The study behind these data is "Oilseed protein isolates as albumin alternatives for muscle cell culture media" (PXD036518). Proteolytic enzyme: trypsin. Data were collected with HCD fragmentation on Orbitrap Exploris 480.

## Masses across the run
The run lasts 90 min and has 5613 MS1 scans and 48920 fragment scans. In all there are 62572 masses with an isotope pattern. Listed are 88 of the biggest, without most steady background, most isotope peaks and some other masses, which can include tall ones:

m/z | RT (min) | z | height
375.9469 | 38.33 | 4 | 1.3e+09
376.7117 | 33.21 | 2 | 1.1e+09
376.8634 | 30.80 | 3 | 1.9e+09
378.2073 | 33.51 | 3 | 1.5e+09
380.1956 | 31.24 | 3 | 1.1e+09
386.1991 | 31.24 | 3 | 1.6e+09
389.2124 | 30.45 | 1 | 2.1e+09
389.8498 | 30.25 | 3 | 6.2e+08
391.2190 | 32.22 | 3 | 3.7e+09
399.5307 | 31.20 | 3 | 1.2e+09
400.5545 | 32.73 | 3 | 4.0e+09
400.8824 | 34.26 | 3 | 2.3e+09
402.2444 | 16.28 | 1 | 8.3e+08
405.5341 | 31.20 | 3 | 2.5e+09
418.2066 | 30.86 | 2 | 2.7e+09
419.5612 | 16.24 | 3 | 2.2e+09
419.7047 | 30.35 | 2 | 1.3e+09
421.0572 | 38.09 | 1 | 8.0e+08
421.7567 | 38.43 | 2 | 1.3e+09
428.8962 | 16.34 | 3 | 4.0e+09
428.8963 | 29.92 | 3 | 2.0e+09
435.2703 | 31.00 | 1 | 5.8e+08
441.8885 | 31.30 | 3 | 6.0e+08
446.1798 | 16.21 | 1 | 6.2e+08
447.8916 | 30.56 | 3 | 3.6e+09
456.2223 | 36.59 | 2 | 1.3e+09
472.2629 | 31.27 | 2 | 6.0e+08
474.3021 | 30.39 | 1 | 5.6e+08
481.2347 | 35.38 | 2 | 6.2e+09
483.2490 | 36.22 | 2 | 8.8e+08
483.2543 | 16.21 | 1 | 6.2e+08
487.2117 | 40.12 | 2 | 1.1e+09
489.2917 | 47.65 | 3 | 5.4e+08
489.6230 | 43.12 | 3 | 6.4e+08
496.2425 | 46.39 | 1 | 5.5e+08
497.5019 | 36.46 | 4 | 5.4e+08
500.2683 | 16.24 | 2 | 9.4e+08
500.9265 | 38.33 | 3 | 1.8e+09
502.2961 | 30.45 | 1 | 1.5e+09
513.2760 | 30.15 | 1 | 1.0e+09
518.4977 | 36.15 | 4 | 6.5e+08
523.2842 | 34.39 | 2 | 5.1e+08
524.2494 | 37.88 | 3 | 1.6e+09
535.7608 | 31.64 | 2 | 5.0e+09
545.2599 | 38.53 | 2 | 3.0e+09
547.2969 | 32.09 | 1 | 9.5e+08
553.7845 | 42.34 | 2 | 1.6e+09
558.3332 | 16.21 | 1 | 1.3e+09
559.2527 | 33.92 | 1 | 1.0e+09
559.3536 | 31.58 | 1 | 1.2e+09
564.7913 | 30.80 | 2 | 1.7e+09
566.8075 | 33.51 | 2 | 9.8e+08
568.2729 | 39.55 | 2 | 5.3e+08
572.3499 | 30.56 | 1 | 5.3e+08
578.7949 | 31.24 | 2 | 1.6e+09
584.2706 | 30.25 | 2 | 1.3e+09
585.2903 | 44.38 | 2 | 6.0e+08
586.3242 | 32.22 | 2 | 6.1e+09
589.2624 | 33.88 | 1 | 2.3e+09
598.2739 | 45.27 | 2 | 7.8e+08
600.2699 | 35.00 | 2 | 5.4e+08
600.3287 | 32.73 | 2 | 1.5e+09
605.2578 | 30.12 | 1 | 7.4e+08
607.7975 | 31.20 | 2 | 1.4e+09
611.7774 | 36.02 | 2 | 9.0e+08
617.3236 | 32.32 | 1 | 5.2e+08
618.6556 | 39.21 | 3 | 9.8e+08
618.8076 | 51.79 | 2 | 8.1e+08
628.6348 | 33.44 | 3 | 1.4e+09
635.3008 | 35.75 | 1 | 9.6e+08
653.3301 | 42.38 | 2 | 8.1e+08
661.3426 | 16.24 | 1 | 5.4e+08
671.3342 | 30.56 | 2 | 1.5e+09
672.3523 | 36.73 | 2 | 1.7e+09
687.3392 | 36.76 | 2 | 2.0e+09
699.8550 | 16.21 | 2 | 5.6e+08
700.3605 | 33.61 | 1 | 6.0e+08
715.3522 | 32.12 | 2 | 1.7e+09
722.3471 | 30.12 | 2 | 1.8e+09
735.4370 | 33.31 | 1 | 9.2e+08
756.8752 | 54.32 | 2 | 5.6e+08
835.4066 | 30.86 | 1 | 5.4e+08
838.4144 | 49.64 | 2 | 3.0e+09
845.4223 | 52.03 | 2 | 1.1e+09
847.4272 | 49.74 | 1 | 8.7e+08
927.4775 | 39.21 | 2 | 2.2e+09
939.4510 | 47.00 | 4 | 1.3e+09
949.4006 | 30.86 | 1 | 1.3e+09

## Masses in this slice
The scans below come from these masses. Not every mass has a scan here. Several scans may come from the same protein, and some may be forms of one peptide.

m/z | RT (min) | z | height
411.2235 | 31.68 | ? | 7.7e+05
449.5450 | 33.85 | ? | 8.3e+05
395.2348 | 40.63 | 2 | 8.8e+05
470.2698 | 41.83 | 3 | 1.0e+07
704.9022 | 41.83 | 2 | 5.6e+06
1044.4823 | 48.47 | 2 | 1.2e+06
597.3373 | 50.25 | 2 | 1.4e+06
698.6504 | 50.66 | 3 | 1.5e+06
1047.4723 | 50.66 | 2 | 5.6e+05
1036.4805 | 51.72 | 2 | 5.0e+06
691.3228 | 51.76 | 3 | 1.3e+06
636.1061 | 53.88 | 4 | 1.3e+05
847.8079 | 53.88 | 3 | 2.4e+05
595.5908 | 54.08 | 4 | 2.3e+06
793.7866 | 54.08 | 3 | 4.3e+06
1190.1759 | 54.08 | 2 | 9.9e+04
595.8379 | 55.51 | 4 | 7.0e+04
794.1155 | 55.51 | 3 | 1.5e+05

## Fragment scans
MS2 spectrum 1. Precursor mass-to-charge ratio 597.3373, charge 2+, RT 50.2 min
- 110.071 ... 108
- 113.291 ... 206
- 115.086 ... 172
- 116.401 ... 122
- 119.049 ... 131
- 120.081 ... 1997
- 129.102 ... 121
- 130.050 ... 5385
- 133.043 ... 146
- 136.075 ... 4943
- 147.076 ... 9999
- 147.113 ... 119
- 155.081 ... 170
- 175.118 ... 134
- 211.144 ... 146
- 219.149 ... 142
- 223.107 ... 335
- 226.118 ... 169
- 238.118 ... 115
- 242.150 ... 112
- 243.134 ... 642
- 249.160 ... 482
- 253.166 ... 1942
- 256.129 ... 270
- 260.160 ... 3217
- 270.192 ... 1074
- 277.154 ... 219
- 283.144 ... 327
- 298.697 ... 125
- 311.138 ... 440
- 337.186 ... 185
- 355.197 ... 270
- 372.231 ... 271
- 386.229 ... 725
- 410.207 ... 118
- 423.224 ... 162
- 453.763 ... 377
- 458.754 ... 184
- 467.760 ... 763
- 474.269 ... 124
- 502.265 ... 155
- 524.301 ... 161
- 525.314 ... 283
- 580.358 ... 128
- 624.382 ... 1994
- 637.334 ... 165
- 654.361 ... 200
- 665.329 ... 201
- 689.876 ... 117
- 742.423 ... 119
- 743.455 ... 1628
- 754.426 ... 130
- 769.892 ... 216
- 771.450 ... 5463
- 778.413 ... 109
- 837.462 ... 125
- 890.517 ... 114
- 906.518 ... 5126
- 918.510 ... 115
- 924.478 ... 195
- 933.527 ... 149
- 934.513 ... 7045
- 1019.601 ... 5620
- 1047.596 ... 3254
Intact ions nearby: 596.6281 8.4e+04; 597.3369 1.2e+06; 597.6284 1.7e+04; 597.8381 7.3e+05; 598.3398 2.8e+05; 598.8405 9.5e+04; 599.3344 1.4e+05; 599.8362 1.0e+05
Fragment ions: 147.076 y1; 260.160 y2; 423.224 y3; 924.478 y8; 270.192 b2; 525.314 b5; 624.382 b6; 771.450 b7; 386.229 b7^2; 934.513 b8; 467.760 b8^2; 1047.596 b9; 524.301 b9^2; 130.050 y1-17; 242.150 y2-18; 243.134 y2-17; 253.166 b2-17; 754.426 b7-17; 458.754 b8-18^2; 743.455 a7; 906.518 a8; 1019.601 a9; 155.081 int. PG; 238.118 int. PGT-18; 249.160 int. YL-28; 256.129 int. PGT; 277.154 int. YL; 283.144 int. FY-28; 311.138 int. FY; 355.197 int. PGTV; 410.207 int. VFY; 502.265 int. PGTVF; 665.329 int. PGTVFY; 120.081 F immonium; 136.075 Y immonium
Best match: LRPGTVFYLQ
Match confidence: firm

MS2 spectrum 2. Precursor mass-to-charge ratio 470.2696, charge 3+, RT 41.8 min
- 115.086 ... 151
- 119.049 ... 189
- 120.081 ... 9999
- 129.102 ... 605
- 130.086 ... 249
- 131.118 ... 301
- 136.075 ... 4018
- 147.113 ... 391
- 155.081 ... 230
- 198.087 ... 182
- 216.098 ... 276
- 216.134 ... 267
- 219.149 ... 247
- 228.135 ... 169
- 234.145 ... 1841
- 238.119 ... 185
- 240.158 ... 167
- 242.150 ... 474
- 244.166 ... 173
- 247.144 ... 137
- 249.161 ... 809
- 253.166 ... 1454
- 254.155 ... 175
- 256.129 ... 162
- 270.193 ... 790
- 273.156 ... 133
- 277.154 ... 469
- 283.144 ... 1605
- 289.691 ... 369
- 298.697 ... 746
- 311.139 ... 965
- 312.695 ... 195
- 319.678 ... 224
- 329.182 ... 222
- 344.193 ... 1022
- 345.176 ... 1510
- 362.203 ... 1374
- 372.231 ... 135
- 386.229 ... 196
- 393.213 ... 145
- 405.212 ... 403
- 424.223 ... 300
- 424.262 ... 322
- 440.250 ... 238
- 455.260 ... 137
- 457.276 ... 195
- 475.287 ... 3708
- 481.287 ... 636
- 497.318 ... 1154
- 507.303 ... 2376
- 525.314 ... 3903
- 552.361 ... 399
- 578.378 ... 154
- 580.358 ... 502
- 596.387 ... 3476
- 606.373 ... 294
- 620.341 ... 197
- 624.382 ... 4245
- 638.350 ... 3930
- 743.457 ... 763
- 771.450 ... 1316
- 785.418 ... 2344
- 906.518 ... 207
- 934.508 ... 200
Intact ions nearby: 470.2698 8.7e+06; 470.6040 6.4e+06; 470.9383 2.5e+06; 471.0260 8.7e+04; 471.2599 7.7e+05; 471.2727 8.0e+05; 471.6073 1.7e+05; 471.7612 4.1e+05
Relative to scan 1, the neutral mass is about 215.13 Da heavier. Recurring here: that scan's b2, b5, b6, b7, b7^2 and b8. Moved by the same mass: scan 1's y1 to 362.203 (y3 here), y2 to 475.287 (y4 here), y3 to 638.350 (y5 here).
Fragment ions: 147.113 y1; 234.145 y2; 362.203 y3; 475.287 y4; 638.350 y5; 319.678 y5^2; 785.418 y6; 393.213 y6^2; 270.193 b2; 424.262 b4; 525.314 b5; 624.382 b6; 312.695 b6^2; 771.450 b7; 386.229 b7^2; 934.508 b8; 129.102 y1-18; 130.086 y1-17; 216.134 y2-18; 344.193 y3-18; 345.176 y3-17; 457.276 y4-18; 620.341 y5-18; 253.166 b2-17; 507.303 b5-18; 254.155 b5-18^2; 606.373 b6-18; 497.318 a5; 596.387 a6; 743.457 a7; 906.518 a8; 155.081 int. PG; 198.087 int. QS-18; 216.098 int. QS; 219.149 int. VF-28; 238.119 int. PGT-18; 242.150 int. LQ; 247.144 int. VF; 249.161 int. YL-28; 256.129 int. PGT; 277.154 int. YL; 283.144 int. FY-28; 311.139 int. FY; 329.182 int. LQS; 405.212 int. YLQ; 424.223 int. FYL; 120.081 F immonium; 136.075 Y immonium
Best match: LRPGTVFYLQSK
Match confidence: firm

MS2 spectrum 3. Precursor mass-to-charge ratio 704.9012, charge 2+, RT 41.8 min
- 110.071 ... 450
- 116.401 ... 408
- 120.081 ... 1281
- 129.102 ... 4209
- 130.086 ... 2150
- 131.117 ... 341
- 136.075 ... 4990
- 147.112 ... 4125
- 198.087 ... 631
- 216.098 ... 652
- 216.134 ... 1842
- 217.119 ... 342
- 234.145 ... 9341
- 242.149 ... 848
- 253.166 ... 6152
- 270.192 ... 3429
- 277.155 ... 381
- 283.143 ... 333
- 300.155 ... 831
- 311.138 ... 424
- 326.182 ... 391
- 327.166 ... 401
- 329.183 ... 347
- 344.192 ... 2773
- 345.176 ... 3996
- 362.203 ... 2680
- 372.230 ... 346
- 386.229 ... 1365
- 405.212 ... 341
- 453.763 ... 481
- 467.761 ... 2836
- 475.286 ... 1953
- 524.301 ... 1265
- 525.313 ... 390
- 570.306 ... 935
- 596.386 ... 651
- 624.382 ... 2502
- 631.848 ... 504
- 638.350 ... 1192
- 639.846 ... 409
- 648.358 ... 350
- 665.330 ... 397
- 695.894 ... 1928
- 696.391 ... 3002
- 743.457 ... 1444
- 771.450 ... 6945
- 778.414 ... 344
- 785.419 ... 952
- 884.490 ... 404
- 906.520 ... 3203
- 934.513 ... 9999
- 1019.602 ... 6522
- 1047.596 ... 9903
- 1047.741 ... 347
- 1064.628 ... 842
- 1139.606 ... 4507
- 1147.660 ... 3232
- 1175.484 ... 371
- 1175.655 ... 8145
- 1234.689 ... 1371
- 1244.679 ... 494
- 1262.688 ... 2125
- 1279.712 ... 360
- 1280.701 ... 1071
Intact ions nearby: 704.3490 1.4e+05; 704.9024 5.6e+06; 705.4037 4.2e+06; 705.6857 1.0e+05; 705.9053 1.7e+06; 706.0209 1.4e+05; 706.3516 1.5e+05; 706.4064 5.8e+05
Same neutral mass as scan 2, in a different charge state and at about the same time. Recurring here: that scan's b7^2, b8, y1, y2, y3, y4, y5 and y6.
Fragment ions: 147.112 y1; 234.145 y2; 362.203 y3; 475.286 y4; 638.350 y5; 785.419 y6; 884.490 y7; 1139.606 y10; 570.306 y10^2; 648.358 y11^2; 270.192 b2; 525.313 b5; 624.382 b6; 771.450 b7; 386.229 b7^2; 934.513 b8; 467.761 b8^2; 1047.596 b9; 524.301 b9^2; 1175.655 b10; 1262.688 b11; 631.848 b11^2; 129.102 y1-18; 130.086 y1-17; 216.134 y2-18; 217.119 y2-17; 344.192 y3-18; 345.176 y3-17; 639.846 y11-17^2; 253.166 b2-17; 1244.679 b11-18; 596.386 a6; 743.457 a7; 906.520 a8; 1019.602 a9; 1147.660 a10; 1234.689 a11; 695.894 precursor-18^2; 696.391 precursor-17^2; 198.087 int. QS-18; 216.098 int. QS; 242.149 int. LQ; 277.155 int. YL; 283.143 int. FY-28; 311.138 int. FY; 329.183 int. LQS; 405.212 int. YLQ; 665.330 int. PGTVFY; 120.081 F immonium; 136.075 Y immonium
Best match: LRPGTVFYLQSK
Match confidence: firm

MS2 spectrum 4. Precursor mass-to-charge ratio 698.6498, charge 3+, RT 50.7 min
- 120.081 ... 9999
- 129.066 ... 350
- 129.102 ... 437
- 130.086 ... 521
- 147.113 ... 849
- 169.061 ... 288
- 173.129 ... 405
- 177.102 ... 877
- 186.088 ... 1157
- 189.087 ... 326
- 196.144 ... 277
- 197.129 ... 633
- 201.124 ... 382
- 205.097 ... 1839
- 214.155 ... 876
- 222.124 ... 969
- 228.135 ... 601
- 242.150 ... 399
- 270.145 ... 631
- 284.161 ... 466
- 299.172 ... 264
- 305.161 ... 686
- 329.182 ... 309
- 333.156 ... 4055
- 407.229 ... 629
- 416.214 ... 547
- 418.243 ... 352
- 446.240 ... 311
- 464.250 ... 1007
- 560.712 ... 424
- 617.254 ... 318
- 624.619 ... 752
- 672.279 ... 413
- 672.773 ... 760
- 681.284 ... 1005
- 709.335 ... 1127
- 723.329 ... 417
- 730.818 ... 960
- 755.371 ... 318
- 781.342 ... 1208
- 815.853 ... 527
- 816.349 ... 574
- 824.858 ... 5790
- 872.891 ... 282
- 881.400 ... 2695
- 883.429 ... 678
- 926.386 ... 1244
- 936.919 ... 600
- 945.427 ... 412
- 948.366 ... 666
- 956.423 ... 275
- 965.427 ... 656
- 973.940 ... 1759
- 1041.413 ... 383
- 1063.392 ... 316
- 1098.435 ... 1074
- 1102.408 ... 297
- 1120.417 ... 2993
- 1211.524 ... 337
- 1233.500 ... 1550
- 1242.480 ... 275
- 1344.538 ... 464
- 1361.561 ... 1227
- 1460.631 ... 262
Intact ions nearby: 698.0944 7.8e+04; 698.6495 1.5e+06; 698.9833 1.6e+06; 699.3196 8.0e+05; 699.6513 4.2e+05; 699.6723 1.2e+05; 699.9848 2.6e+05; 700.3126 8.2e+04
Fragment ions: 147.113 y1; 407.229 y3; 464.250 y4; 709.335 y7; 926.386 y9; 1063.392 y10; 1120.417 y11; 560.712 y11^2; 1233.500 y12; 617.254 y12^2; 1361.561 y13; 681.284 y13^2; 1460.631 y14; 730.818 y14^2; 781.342 y15^2; 824.858 y16^2; 881.400 y17^2; 945.427 y18^2; 973.940 y19^2; 205.097 b2; 333.156 b3; 446.240 b4; 129.102 y1-18; 130.086 y1-17; 1102.408 y11-18; 1344.538 y13-17; 672.279 y13-18^2; 672.773 y13-17^2; 815.853 y16-18^2; 816.349 y16-17^2; 872.891 y17-17^2; 936.919 y18-17^2; 965.427 y19-17^2; 177.102 a2; 305.161 a3; 418.243 a4; 173.129 int. IS-28; 186.088 int. GQ; 189.087 int. ST; 201.124 int. IS; 214.155 int. QI-28; 228.135 int. VQ; 242.150 int. QI; 299.172 int. GQI; 329.182 int. QIS; 416.214 int. STVQ; 120.081 F immonium
Best match: FGQISTVQIGDGC(+57.02)GGMGPYK and a sodium ion in place of a proton (+21.982 Da), position not fixed by the fragments
Match confidence: good

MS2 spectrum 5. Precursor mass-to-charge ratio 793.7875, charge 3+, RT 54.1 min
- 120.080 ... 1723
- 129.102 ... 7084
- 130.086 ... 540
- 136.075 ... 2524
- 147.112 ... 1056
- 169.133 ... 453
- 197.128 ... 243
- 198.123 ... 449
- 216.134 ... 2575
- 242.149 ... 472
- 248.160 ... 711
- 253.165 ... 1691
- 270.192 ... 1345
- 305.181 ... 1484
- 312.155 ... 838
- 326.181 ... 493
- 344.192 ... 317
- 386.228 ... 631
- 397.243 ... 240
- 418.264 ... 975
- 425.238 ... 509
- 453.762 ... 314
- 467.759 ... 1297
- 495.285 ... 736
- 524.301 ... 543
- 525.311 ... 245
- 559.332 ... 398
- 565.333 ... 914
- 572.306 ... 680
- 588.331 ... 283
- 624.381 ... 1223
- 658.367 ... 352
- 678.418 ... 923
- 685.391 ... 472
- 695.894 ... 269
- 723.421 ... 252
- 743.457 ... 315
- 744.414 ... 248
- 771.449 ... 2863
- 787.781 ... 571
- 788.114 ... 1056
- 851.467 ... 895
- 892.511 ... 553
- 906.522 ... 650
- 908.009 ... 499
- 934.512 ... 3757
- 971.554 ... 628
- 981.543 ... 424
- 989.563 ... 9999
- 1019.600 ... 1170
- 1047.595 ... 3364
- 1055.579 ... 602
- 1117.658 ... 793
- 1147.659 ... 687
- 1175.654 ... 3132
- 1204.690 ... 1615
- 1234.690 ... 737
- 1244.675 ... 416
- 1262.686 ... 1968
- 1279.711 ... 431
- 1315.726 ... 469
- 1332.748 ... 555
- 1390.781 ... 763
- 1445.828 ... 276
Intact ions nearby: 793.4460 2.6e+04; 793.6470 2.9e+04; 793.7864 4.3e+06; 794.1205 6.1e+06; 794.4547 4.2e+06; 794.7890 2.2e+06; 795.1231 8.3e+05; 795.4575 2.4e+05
Against scan 3, this peptide measures about 970.55 Da heavier. Recurring here: that scan's b7^2, b8, b8^2, b9, b9^2, b10, b11 and y1. Moved by the same mass, divided by the ion's charge: scan 3's y2 to 1204.690 (y11 here), y3 to 1332.748 (y12 here), y4 to 1445.828 (y13 here), y10^2 to 1055.579 (y19^2 here).
Fragment ions: 147.112 y1; 248.160 y2; 305.181 y3; 418.264 y4; 565.333 y5; 678.418 y6; 892.511 y8; 989.563 y9; 495.285 y9^2; 1117.658 y10; 559.332 y10^2; 1204.690 y11; 1332.748 y12; 1445.828 y13; 723.421 y13^2; 1055.579 y19^2; 270.192 b2; 525.311 b5; 624.381 b6; 771.449 b7; 386.228 b7^2; 934.512 b8; 467.759 b8^2; 1047.595 b9; 524.301 b9^2; 1175.654 b10; 588.331 b10^2; 1262.686 b11; 1390.781 b12; 695.894 b12^2; 744.414 b13^2; 851.467 b15^2; 908.009 b16^2; 981.543 b17^2; 129.102 y1-18; 130.086 y1-17; 971.554 y9-18; 1315.726 y12-17; 658.367 y12-17^2; 253.165 b2-17; 1244.675 b11-18; 743.457 a7; 906.522 a8; 1019.600 a9; 1147.659 a10; 1234.690 a11; 787.781 precursor-18^3; 788.114 precursor-17^3; 169.133 int. PV-28; 197.128 int. PV; 198.123 int. SK-18; 216.134 int. SK; 242.149 int. LQ; 312.155 int. PVD; 326.181 int. QSK-18; 344.192 int. QSK; 425.238 int. PVDI; 572.306 int. PVDIF; 685.391 int. PVDIFL; 120.080 F immonium; 136.075 Y immonium
Best match: LRPGTVFYLQSKPVDIFLGTK
Match confidence: firm

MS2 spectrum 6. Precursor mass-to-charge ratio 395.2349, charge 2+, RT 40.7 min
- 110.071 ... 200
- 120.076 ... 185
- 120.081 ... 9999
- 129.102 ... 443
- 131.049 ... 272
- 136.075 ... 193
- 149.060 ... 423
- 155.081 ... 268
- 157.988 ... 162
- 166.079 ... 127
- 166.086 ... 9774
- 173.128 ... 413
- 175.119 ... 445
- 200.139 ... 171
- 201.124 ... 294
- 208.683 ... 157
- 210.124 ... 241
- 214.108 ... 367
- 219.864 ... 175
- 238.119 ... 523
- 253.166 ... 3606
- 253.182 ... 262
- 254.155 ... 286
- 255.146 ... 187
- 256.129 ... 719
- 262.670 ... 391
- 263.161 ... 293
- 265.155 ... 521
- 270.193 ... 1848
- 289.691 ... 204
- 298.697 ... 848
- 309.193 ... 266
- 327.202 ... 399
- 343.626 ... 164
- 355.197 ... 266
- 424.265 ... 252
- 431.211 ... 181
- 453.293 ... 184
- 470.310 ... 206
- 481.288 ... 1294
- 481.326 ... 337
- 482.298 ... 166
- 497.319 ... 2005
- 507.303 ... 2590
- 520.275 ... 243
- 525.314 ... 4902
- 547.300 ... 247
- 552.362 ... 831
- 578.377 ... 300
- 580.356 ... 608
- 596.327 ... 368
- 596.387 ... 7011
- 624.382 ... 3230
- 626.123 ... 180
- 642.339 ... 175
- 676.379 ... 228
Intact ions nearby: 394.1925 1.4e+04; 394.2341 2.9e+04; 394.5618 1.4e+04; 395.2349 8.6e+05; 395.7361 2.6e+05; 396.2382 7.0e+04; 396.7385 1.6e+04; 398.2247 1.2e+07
Compared with scan 1, this peptide measures about 404.20 Da lighter. Recurring here: that scan's b2, b5 and b6. Moved by the same mass: that scan's y8 to 520.275 (y5 here).
Fragment ions: 166.086 y1; 265.155 y2; 520.275 y5; 676.379 y6; 270.193 b2; 424.265 b4; 525.314 b5; 263.161 b5^2; 624.382 b6; 253.166 b2-17; 507.303 b5-18; 254.155 b5-18^2; 497.319 a5; 596.387 a6; 155.081 int. PG; 173.128 int. TV-28; 201.124 int. TV; 238.119 int. PGT-18; 256.129 int. PGT; 355.197 int. PGTV; 120.081 F immonium
Best match: LRPGTVF
Match confidence: good

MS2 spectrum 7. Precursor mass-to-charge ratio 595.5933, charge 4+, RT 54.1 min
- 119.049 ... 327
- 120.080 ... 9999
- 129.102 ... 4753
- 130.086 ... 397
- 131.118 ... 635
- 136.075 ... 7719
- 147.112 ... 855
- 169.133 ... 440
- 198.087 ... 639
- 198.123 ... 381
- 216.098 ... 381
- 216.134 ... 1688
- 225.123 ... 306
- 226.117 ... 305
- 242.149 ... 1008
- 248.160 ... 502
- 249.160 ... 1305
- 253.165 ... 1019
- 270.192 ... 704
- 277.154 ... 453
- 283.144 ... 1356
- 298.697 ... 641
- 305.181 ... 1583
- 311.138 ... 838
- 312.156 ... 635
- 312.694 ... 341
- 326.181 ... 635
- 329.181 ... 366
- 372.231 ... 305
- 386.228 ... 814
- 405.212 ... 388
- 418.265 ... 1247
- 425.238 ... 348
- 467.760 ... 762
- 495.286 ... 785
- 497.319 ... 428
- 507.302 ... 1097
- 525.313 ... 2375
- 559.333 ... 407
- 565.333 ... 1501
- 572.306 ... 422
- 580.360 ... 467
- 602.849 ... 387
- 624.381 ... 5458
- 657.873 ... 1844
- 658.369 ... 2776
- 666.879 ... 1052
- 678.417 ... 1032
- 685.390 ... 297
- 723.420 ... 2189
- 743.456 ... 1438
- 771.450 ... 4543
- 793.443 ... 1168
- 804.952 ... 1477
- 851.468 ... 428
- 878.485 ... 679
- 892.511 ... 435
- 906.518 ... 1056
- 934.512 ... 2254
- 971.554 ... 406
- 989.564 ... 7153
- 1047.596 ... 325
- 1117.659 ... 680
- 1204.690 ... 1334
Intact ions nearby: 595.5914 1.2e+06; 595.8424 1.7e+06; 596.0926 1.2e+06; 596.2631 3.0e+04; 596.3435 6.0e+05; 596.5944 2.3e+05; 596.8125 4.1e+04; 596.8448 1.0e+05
Same neutral mass as scan 5, at another charge and at about the same time. Recurring here: scan 5's y6, y8, y9, y9^2, y10, y10^2, y11 and y13^2.
Fragment ions: 147.112 y1; 248.160 y2; 305.181 y3; 418.265 y4; 565.333 y5; 678.417 y6; 793.443 y7; 892.511 y8; 989.564 y9; 495.286 y9^2; 1117.659 y10; 559.333 y10^2; 1204.690 y11; 602.849 y11^2; 666.879 y12^2; 723.420 y13^2; 804.952 y14^2; 878.485 y15^2; 270.192 b2; 525.313 b5; 624.381 b6; 312.694 b6^2; 771.450 b7; 386.228 b7^2; 934.512 b8; 467.760 b8^2; 1047.596 b9; 851.468 b15^2; 129.102 y1-18; 130.086 y1-17; 971.554 y9-18; 657.873 y12-18^2; 658.369 y12-17^2; 253.165 b2-17; 507.302 b5-18; 497.319 a5; 743.456 a7; 906.518 a8; 198.087 int. QS-18; 198.123 int. SK-18; 216.098 int. QS; 216.134 int. SK; 242.149 int. LQ; 249.160 int. YL-28; 277.154 int. YL; 283.144 int. FY-28; 311.138 int. FY; 312.156 int. PVD; 329.181 int. LQS; 405.212 int. YLQ; 425.238 int. PVDI; 572.306 int. PVDIF; 685.390 int. PVDIFL; 120.080 F immonium; 136.075 Y immonium
Best match: LRPGTVFYLQSKPVDIFLGTK
Match confidence: firm

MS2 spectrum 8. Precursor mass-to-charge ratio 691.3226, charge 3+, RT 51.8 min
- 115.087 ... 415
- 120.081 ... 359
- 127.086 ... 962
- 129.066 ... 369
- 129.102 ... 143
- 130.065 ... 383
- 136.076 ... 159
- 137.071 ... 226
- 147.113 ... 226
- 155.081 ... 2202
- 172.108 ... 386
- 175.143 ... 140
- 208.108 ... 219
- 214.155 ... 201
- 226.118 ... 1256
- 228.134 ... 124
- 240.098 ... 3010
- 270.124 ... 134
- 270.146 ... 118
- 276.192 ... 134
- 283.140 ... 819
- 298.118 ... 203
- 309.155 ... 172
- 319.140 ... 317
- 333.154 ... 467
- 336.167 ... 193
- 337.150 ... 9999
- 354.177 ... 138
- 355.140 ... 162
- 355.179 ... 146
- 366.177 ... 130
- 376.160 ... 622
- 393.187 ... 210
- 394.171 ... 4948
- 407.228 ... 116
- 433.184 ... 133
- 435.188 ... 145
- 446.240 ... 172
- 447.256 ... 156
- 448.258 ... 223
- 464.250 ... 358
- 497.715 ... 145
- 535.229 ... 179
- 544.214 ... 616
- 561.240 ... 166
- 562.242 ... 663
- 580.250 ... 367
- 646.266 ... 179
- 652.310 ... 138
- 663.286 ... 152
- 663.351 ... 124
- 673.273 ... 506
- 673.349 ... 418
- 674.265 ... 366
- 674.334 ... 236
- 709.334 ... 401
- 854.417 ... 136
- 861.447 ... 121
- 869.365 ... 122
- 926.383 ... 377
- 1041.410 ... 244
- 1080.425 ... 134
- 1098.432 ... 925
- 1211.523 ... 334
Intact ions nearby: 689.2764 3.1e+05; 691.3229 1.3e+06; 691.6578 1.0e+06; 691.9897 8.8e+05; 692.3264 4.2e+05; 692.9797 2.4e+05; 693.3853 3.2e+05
Against scan 4, the neutral mass is about 21.98 Da lighter. The peaks in common include that scan's b3, b4, y1, y3, y4, y7 and y9. Shifted by that mass: scan 4's y10 to 1041.410, y11 to 1098.432, y12 to 1211.523.
Fragment ions: 147.113 y1; 407.228 y3; 464.250 y4; 652.310 y6; 709.334 y7; 869.365 y8; 435.188 y8^2; 926.383 y9; 1041.410 y10; 1098.432 y11; 1211.523 y12; 333.154 b3; 446.240 b4; 861.447 b8; 129.102 y1-18; 1080.425 y11-18; 120.081 F immonium; 136.076 Y immonium
Best match: FGQISTVQIGDGC(+57.02)GGMGPYK
Match confidence: good

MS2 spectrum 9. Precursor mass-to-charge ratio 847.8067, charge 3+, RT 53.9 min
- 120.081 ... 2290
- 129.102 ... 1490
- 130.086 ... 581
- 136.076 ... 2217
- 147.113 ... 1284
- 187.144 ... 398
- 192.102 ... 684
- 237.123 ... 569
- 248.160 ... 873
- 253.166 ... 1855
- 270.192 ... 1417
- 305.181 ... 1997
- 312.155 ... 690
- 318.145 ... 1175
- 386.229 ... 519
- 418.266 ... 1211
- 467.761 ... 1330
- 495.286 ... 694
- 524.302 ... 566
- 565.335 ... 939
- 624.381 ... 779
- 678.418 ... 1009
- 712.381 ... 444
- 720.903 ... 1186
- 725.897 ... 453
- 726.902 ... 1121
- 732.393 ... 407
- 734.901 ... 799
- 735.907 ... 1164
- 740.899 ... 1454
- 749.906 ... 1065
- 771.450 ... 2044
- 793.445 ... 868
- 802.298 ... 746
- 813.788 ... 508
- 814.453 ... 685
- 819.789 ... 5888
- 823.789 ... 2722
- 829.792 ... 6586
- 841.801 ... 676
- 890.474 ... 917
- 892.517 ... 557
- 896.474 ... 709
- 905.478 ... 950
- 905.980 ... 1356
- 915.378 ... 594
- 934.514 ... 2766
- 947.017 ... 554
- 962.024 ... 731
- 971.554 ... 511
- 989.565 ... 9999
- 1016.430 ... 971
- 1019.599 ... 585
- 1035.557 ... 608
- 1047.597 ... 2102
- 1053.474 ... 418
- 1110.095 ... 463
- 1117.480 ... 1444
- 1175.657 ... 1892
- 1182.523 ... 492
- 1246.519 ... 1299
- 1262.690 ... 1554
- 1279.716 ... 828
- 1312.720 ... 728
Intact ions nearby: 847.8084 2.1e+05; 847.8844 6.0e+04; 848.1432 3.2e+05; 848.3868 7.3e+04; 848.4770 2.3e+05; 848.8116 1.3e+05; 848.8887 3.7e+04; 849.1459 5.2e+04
Against scan 7, this peptide measures about 162.05 Da heavier. Recurring here: that scan's y3, y4, y5, y6, y7, y8, y9 and y9^2. Shifted by that mass: that scan's y10 to 1279.716.
Fragment ions: 147.113 y1; 248.160 y2; 305.181 y3; 418.266 y4; 565.335 y5; 678.418 y6; 793.445 y7; 892.517 y8; 989.565 y9; 495.286 y9^2; 1279.716 y10; 270.192 b2; 624.381 b6; 771.450 b7; 386.229 b7^2; 934.514 b8; 467.761 b8^2; 1047.597 b9; 524.302 b9^2; 1175.657 b10; 1262.690 b11; 129.102 y1-18; 130.086 y1-17; 971.554 y9-18; 253.166 b2-17; 1019.599 a9; 841.801 precursor-18^3; 312.155 int. PVD; 120.081 F immonium; 136.076 Y immonium
Best match: LRPGTVFYLQSK(+162.05)PVDIFLGTK
Match confidence: good

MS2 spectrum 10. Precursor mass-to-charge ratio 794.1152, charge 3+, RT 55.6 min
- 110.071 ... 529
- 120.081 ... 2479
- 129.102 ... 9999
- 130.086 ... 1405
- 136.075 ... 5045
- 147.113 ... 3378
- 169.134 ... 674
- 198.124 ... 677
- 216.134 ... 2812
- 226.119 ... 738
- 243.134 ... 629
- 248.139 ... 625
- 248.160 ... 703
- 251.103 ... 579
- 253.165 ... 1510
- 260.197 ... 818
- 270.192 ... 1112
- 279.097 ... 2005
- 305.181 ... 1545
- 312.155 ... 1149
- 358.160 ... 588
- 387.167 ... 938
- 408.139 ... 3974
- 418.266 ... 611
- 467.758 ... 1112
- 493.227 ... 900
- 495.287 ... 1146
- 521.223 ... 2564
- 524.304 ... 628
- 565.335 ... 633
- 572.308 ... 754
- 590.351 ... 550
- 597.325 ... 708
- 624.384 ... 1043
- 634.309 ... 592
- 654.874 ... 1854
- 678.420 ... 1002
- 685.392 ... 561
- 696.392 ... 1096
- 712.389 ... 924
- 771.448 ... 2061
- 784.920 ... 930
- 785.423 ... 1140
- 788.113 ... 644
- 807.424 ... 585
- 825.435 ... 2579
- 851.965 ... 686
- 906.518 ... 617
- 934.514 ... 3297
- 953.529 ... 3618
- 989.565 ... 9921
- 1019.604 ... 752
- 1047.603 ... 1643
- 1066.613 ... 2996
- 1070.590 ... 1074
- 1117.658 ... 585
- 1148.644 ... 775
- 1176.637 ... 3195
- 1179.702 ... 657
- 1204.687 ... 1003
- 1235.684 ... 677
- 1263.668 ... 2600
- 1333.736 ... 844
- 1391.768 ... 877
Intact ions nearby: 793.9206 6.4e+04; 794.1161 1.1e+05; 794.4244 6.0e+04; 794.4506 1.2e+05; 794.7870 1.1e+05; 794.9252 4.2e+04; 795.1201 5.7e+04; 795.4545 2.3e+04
Compared with scan 7, this peptide measures about 0.98 Da heavier. Shared peaks include that scan's y3, y4, y5, y6, y9, y9^2, y10 and y11. Moved by the same mass, divided by the ion's charge: that scan's b15^2 to 851.965.
Fragment ions: 147.113 y1; 248.160 y2; 305.181 y3; 418.266 y4; 565.335 y5; 678.420 y6; 989.565 y9; 495.287 y9^2; 1117.658 y10; 1204.687 y11; 1333.736 y12; 270.192 b2; 624.384 b6; 771.448 b7; 934.514 b8; 467.758 b8^2; 1047.603 b9; 524.304 b9^2; 1176.637 b10; 1263.668 b11; 1391.768 b12; 696.392 b12^2; 851.965 b15^2; 129.102 y1-18; 130.086 y1-17; 253.165 b2-17; 906.518 a8; 1019.604 a9; 1148.644 a10; 1235.684 a11; 788.113 precursor-18^3; 198.124 int. SK-18; 216.134 int. SK; 243.134 int. LQ(+0.98); 312.155 int. PVD; 493.227 int. YLQ(+0.98)S; 572.308 int. PVDIF; 685.392 int. PVDIFL; 120.081 F immonium; 136.075 Y immonium
Best match: LRPGTVFYLQ(+0.98)SKPVDIFLGTK
Match confidence: firm

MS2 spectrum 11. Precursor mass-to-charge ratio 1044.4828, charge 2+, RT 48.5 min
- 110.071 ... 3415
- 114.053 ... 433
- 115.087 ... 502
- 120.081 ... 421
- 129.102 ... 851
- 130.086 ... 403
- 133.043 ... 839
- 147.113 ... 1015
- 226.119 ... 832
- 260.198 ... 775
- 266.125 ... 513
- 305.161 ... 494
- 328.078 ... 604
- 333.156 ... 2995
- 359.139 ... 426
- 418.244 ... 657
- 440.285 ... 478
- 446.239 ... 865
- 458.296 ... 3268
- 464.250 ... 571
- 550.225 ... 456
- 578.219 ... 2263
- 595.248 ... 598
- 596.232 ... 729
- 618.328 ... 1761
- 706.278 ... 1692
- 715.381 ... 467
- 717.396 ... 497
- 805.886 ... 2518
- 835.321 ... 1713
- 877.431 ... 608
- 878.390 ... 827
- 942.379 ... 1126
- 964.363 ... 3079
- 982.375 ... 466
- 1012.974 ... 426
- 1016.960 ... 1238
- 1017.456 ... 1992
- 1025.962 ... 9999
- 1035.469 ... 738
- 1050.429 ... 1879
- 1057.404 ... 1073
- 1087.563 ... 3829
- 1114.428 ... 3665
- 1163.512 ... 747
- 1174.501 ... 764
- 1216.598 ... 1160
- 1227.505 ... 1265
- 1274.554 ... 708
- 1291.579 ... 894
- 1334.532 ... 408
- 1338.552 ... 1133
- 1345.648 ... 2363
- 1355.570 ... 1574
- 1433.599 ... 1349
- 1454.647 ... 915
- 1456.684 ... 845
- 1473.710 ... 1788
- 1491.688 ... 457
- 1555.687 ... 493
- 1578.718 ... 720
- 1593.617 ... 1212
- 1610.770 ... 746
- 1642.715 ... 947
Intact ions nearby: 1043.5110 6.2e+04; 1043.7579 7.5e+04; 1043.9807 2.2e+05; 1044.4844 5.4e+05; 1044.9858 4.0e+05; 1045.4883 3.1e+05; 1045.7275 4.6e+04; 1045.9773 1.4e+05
Against scan 8, the neutral mass is about 16.01 Da heavier. Recurring here: that scan's b3, b4, y1 and y4. Moved by the same mass: scan 8's y9 to 942.379, y10 to 1057.404, y11 to 1114.428, y12 to 1227.505.
Fragment ions: 147.113 y1; 464.250 y4; 942.379 y9; 1057.404 y10; 1114.428 y11; 1227.505 y12; 1355.570 y13; 1454.647 y14; 1555.687 y15; 1642.715 y16; 333.156 b3; 446.239 b4; 129.102 y1-18; 130.086 y1-17; 1050.429 y11-64; 1163.512 y12-64; 1291.579 y13-64; 1338.552 y13-17; 1491.688 y15-64; 1578.718 y16-64; 715.381 b7-18; 305.161 a3; 418.244 a4; 1035.469 precursor-18^2; 359.139 int. GM(+15.99)GP; 120.081 F immonium; 133.043 C(cam) immonium
Best match: FGQISTVQIGDGC(+57.02)GGM(+15.99)GPYK
Match confidence: firm

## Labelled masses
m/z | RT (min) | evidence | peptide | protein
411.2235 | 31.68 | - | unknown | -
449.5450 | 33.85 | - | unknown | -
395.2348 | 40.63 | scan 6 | LRPGTVF | hypothetical protein (A0A078HF78)
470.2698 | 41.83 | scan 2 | LRPGTVFYLQSK | hypothetical protein (A0A078HF78)
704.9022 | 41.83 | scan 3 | LRPGTVFYLQSK | hypothetical protein (A0A078HF78)
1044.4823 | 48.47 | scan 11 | FGQISTVQIGDGC(+57.02)GGM(+15.99)GPYK | hypothetical protein (A0A078HF78)
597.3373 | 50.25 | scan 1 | LRPGTVFYLQ | hypothetical protein (A0A078HF78)
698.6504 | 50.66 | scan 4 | FGQISTVQIGDGC(+57.02)GGMGPYK with a sodium ion in place of a proton (+21.982 Da); the site is not settled | hypothetical protein (A0A078HF78)
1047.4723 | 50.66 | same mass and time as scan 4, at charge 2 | FGQISTVQIGDGC(+57.02)GGMGPYK and a sodium ion in place of a proton (+21.982 Da), position not fixed by the fragments | hypothetical protein (A0A078HF78)
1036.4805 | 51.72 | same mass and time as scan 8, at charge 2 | FGQISTVQIGDGC(+57.02)GGMGPYK | hypothetical protein (A0A078HF78)
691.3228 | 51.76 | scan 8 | FGQISTVQIGDGC(+57.02)GGMGPYK | hypothetical protein (A0A078HF78)
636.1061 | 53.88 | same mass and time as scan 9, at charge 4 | LRPGTVFYLQSK(+162.05)PVDIFLGTK | hypothetical protein (A0A078HF78)
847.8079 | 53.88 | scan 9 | LRPGTVFYLQSK(+162.05)PVDIFLGTK | hypothetical protein (A0A078HF78)
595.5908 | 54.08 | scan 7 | LRPGTVFYLQSKPVDIFLGTK | hypothetical protein (A0A078HF78)
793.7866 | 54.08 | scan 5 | LRPGTVFYLQSKPVDIFLGTK | hypothetical protein (A0A078HF78)
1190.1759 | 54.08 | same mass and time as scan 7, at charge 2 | LRPGTVFYLQSKPVDIFLGTK | hypothetical protein (A0A078HF78)
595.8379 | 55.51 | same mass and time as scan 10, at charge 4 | LRPGTVFYLQ(+0.98)SKPVDIFLGTK | hypothetical protein (A0A078HF78)
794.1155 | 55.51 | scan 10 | LRPGTVFYLQ(+0.98)SKPVDIFLGTK | hypothetical protein (A0A078HF78)

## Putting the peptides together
- Scans 1, 2, 3, 4, 5, 6, 7, 8, 9, 10 and 11: 5 peptides of hypothetical protein (BnaC03g61870D, A0A078HF78). These scans cover residues 72-91 and 143-163 of its 577 residues.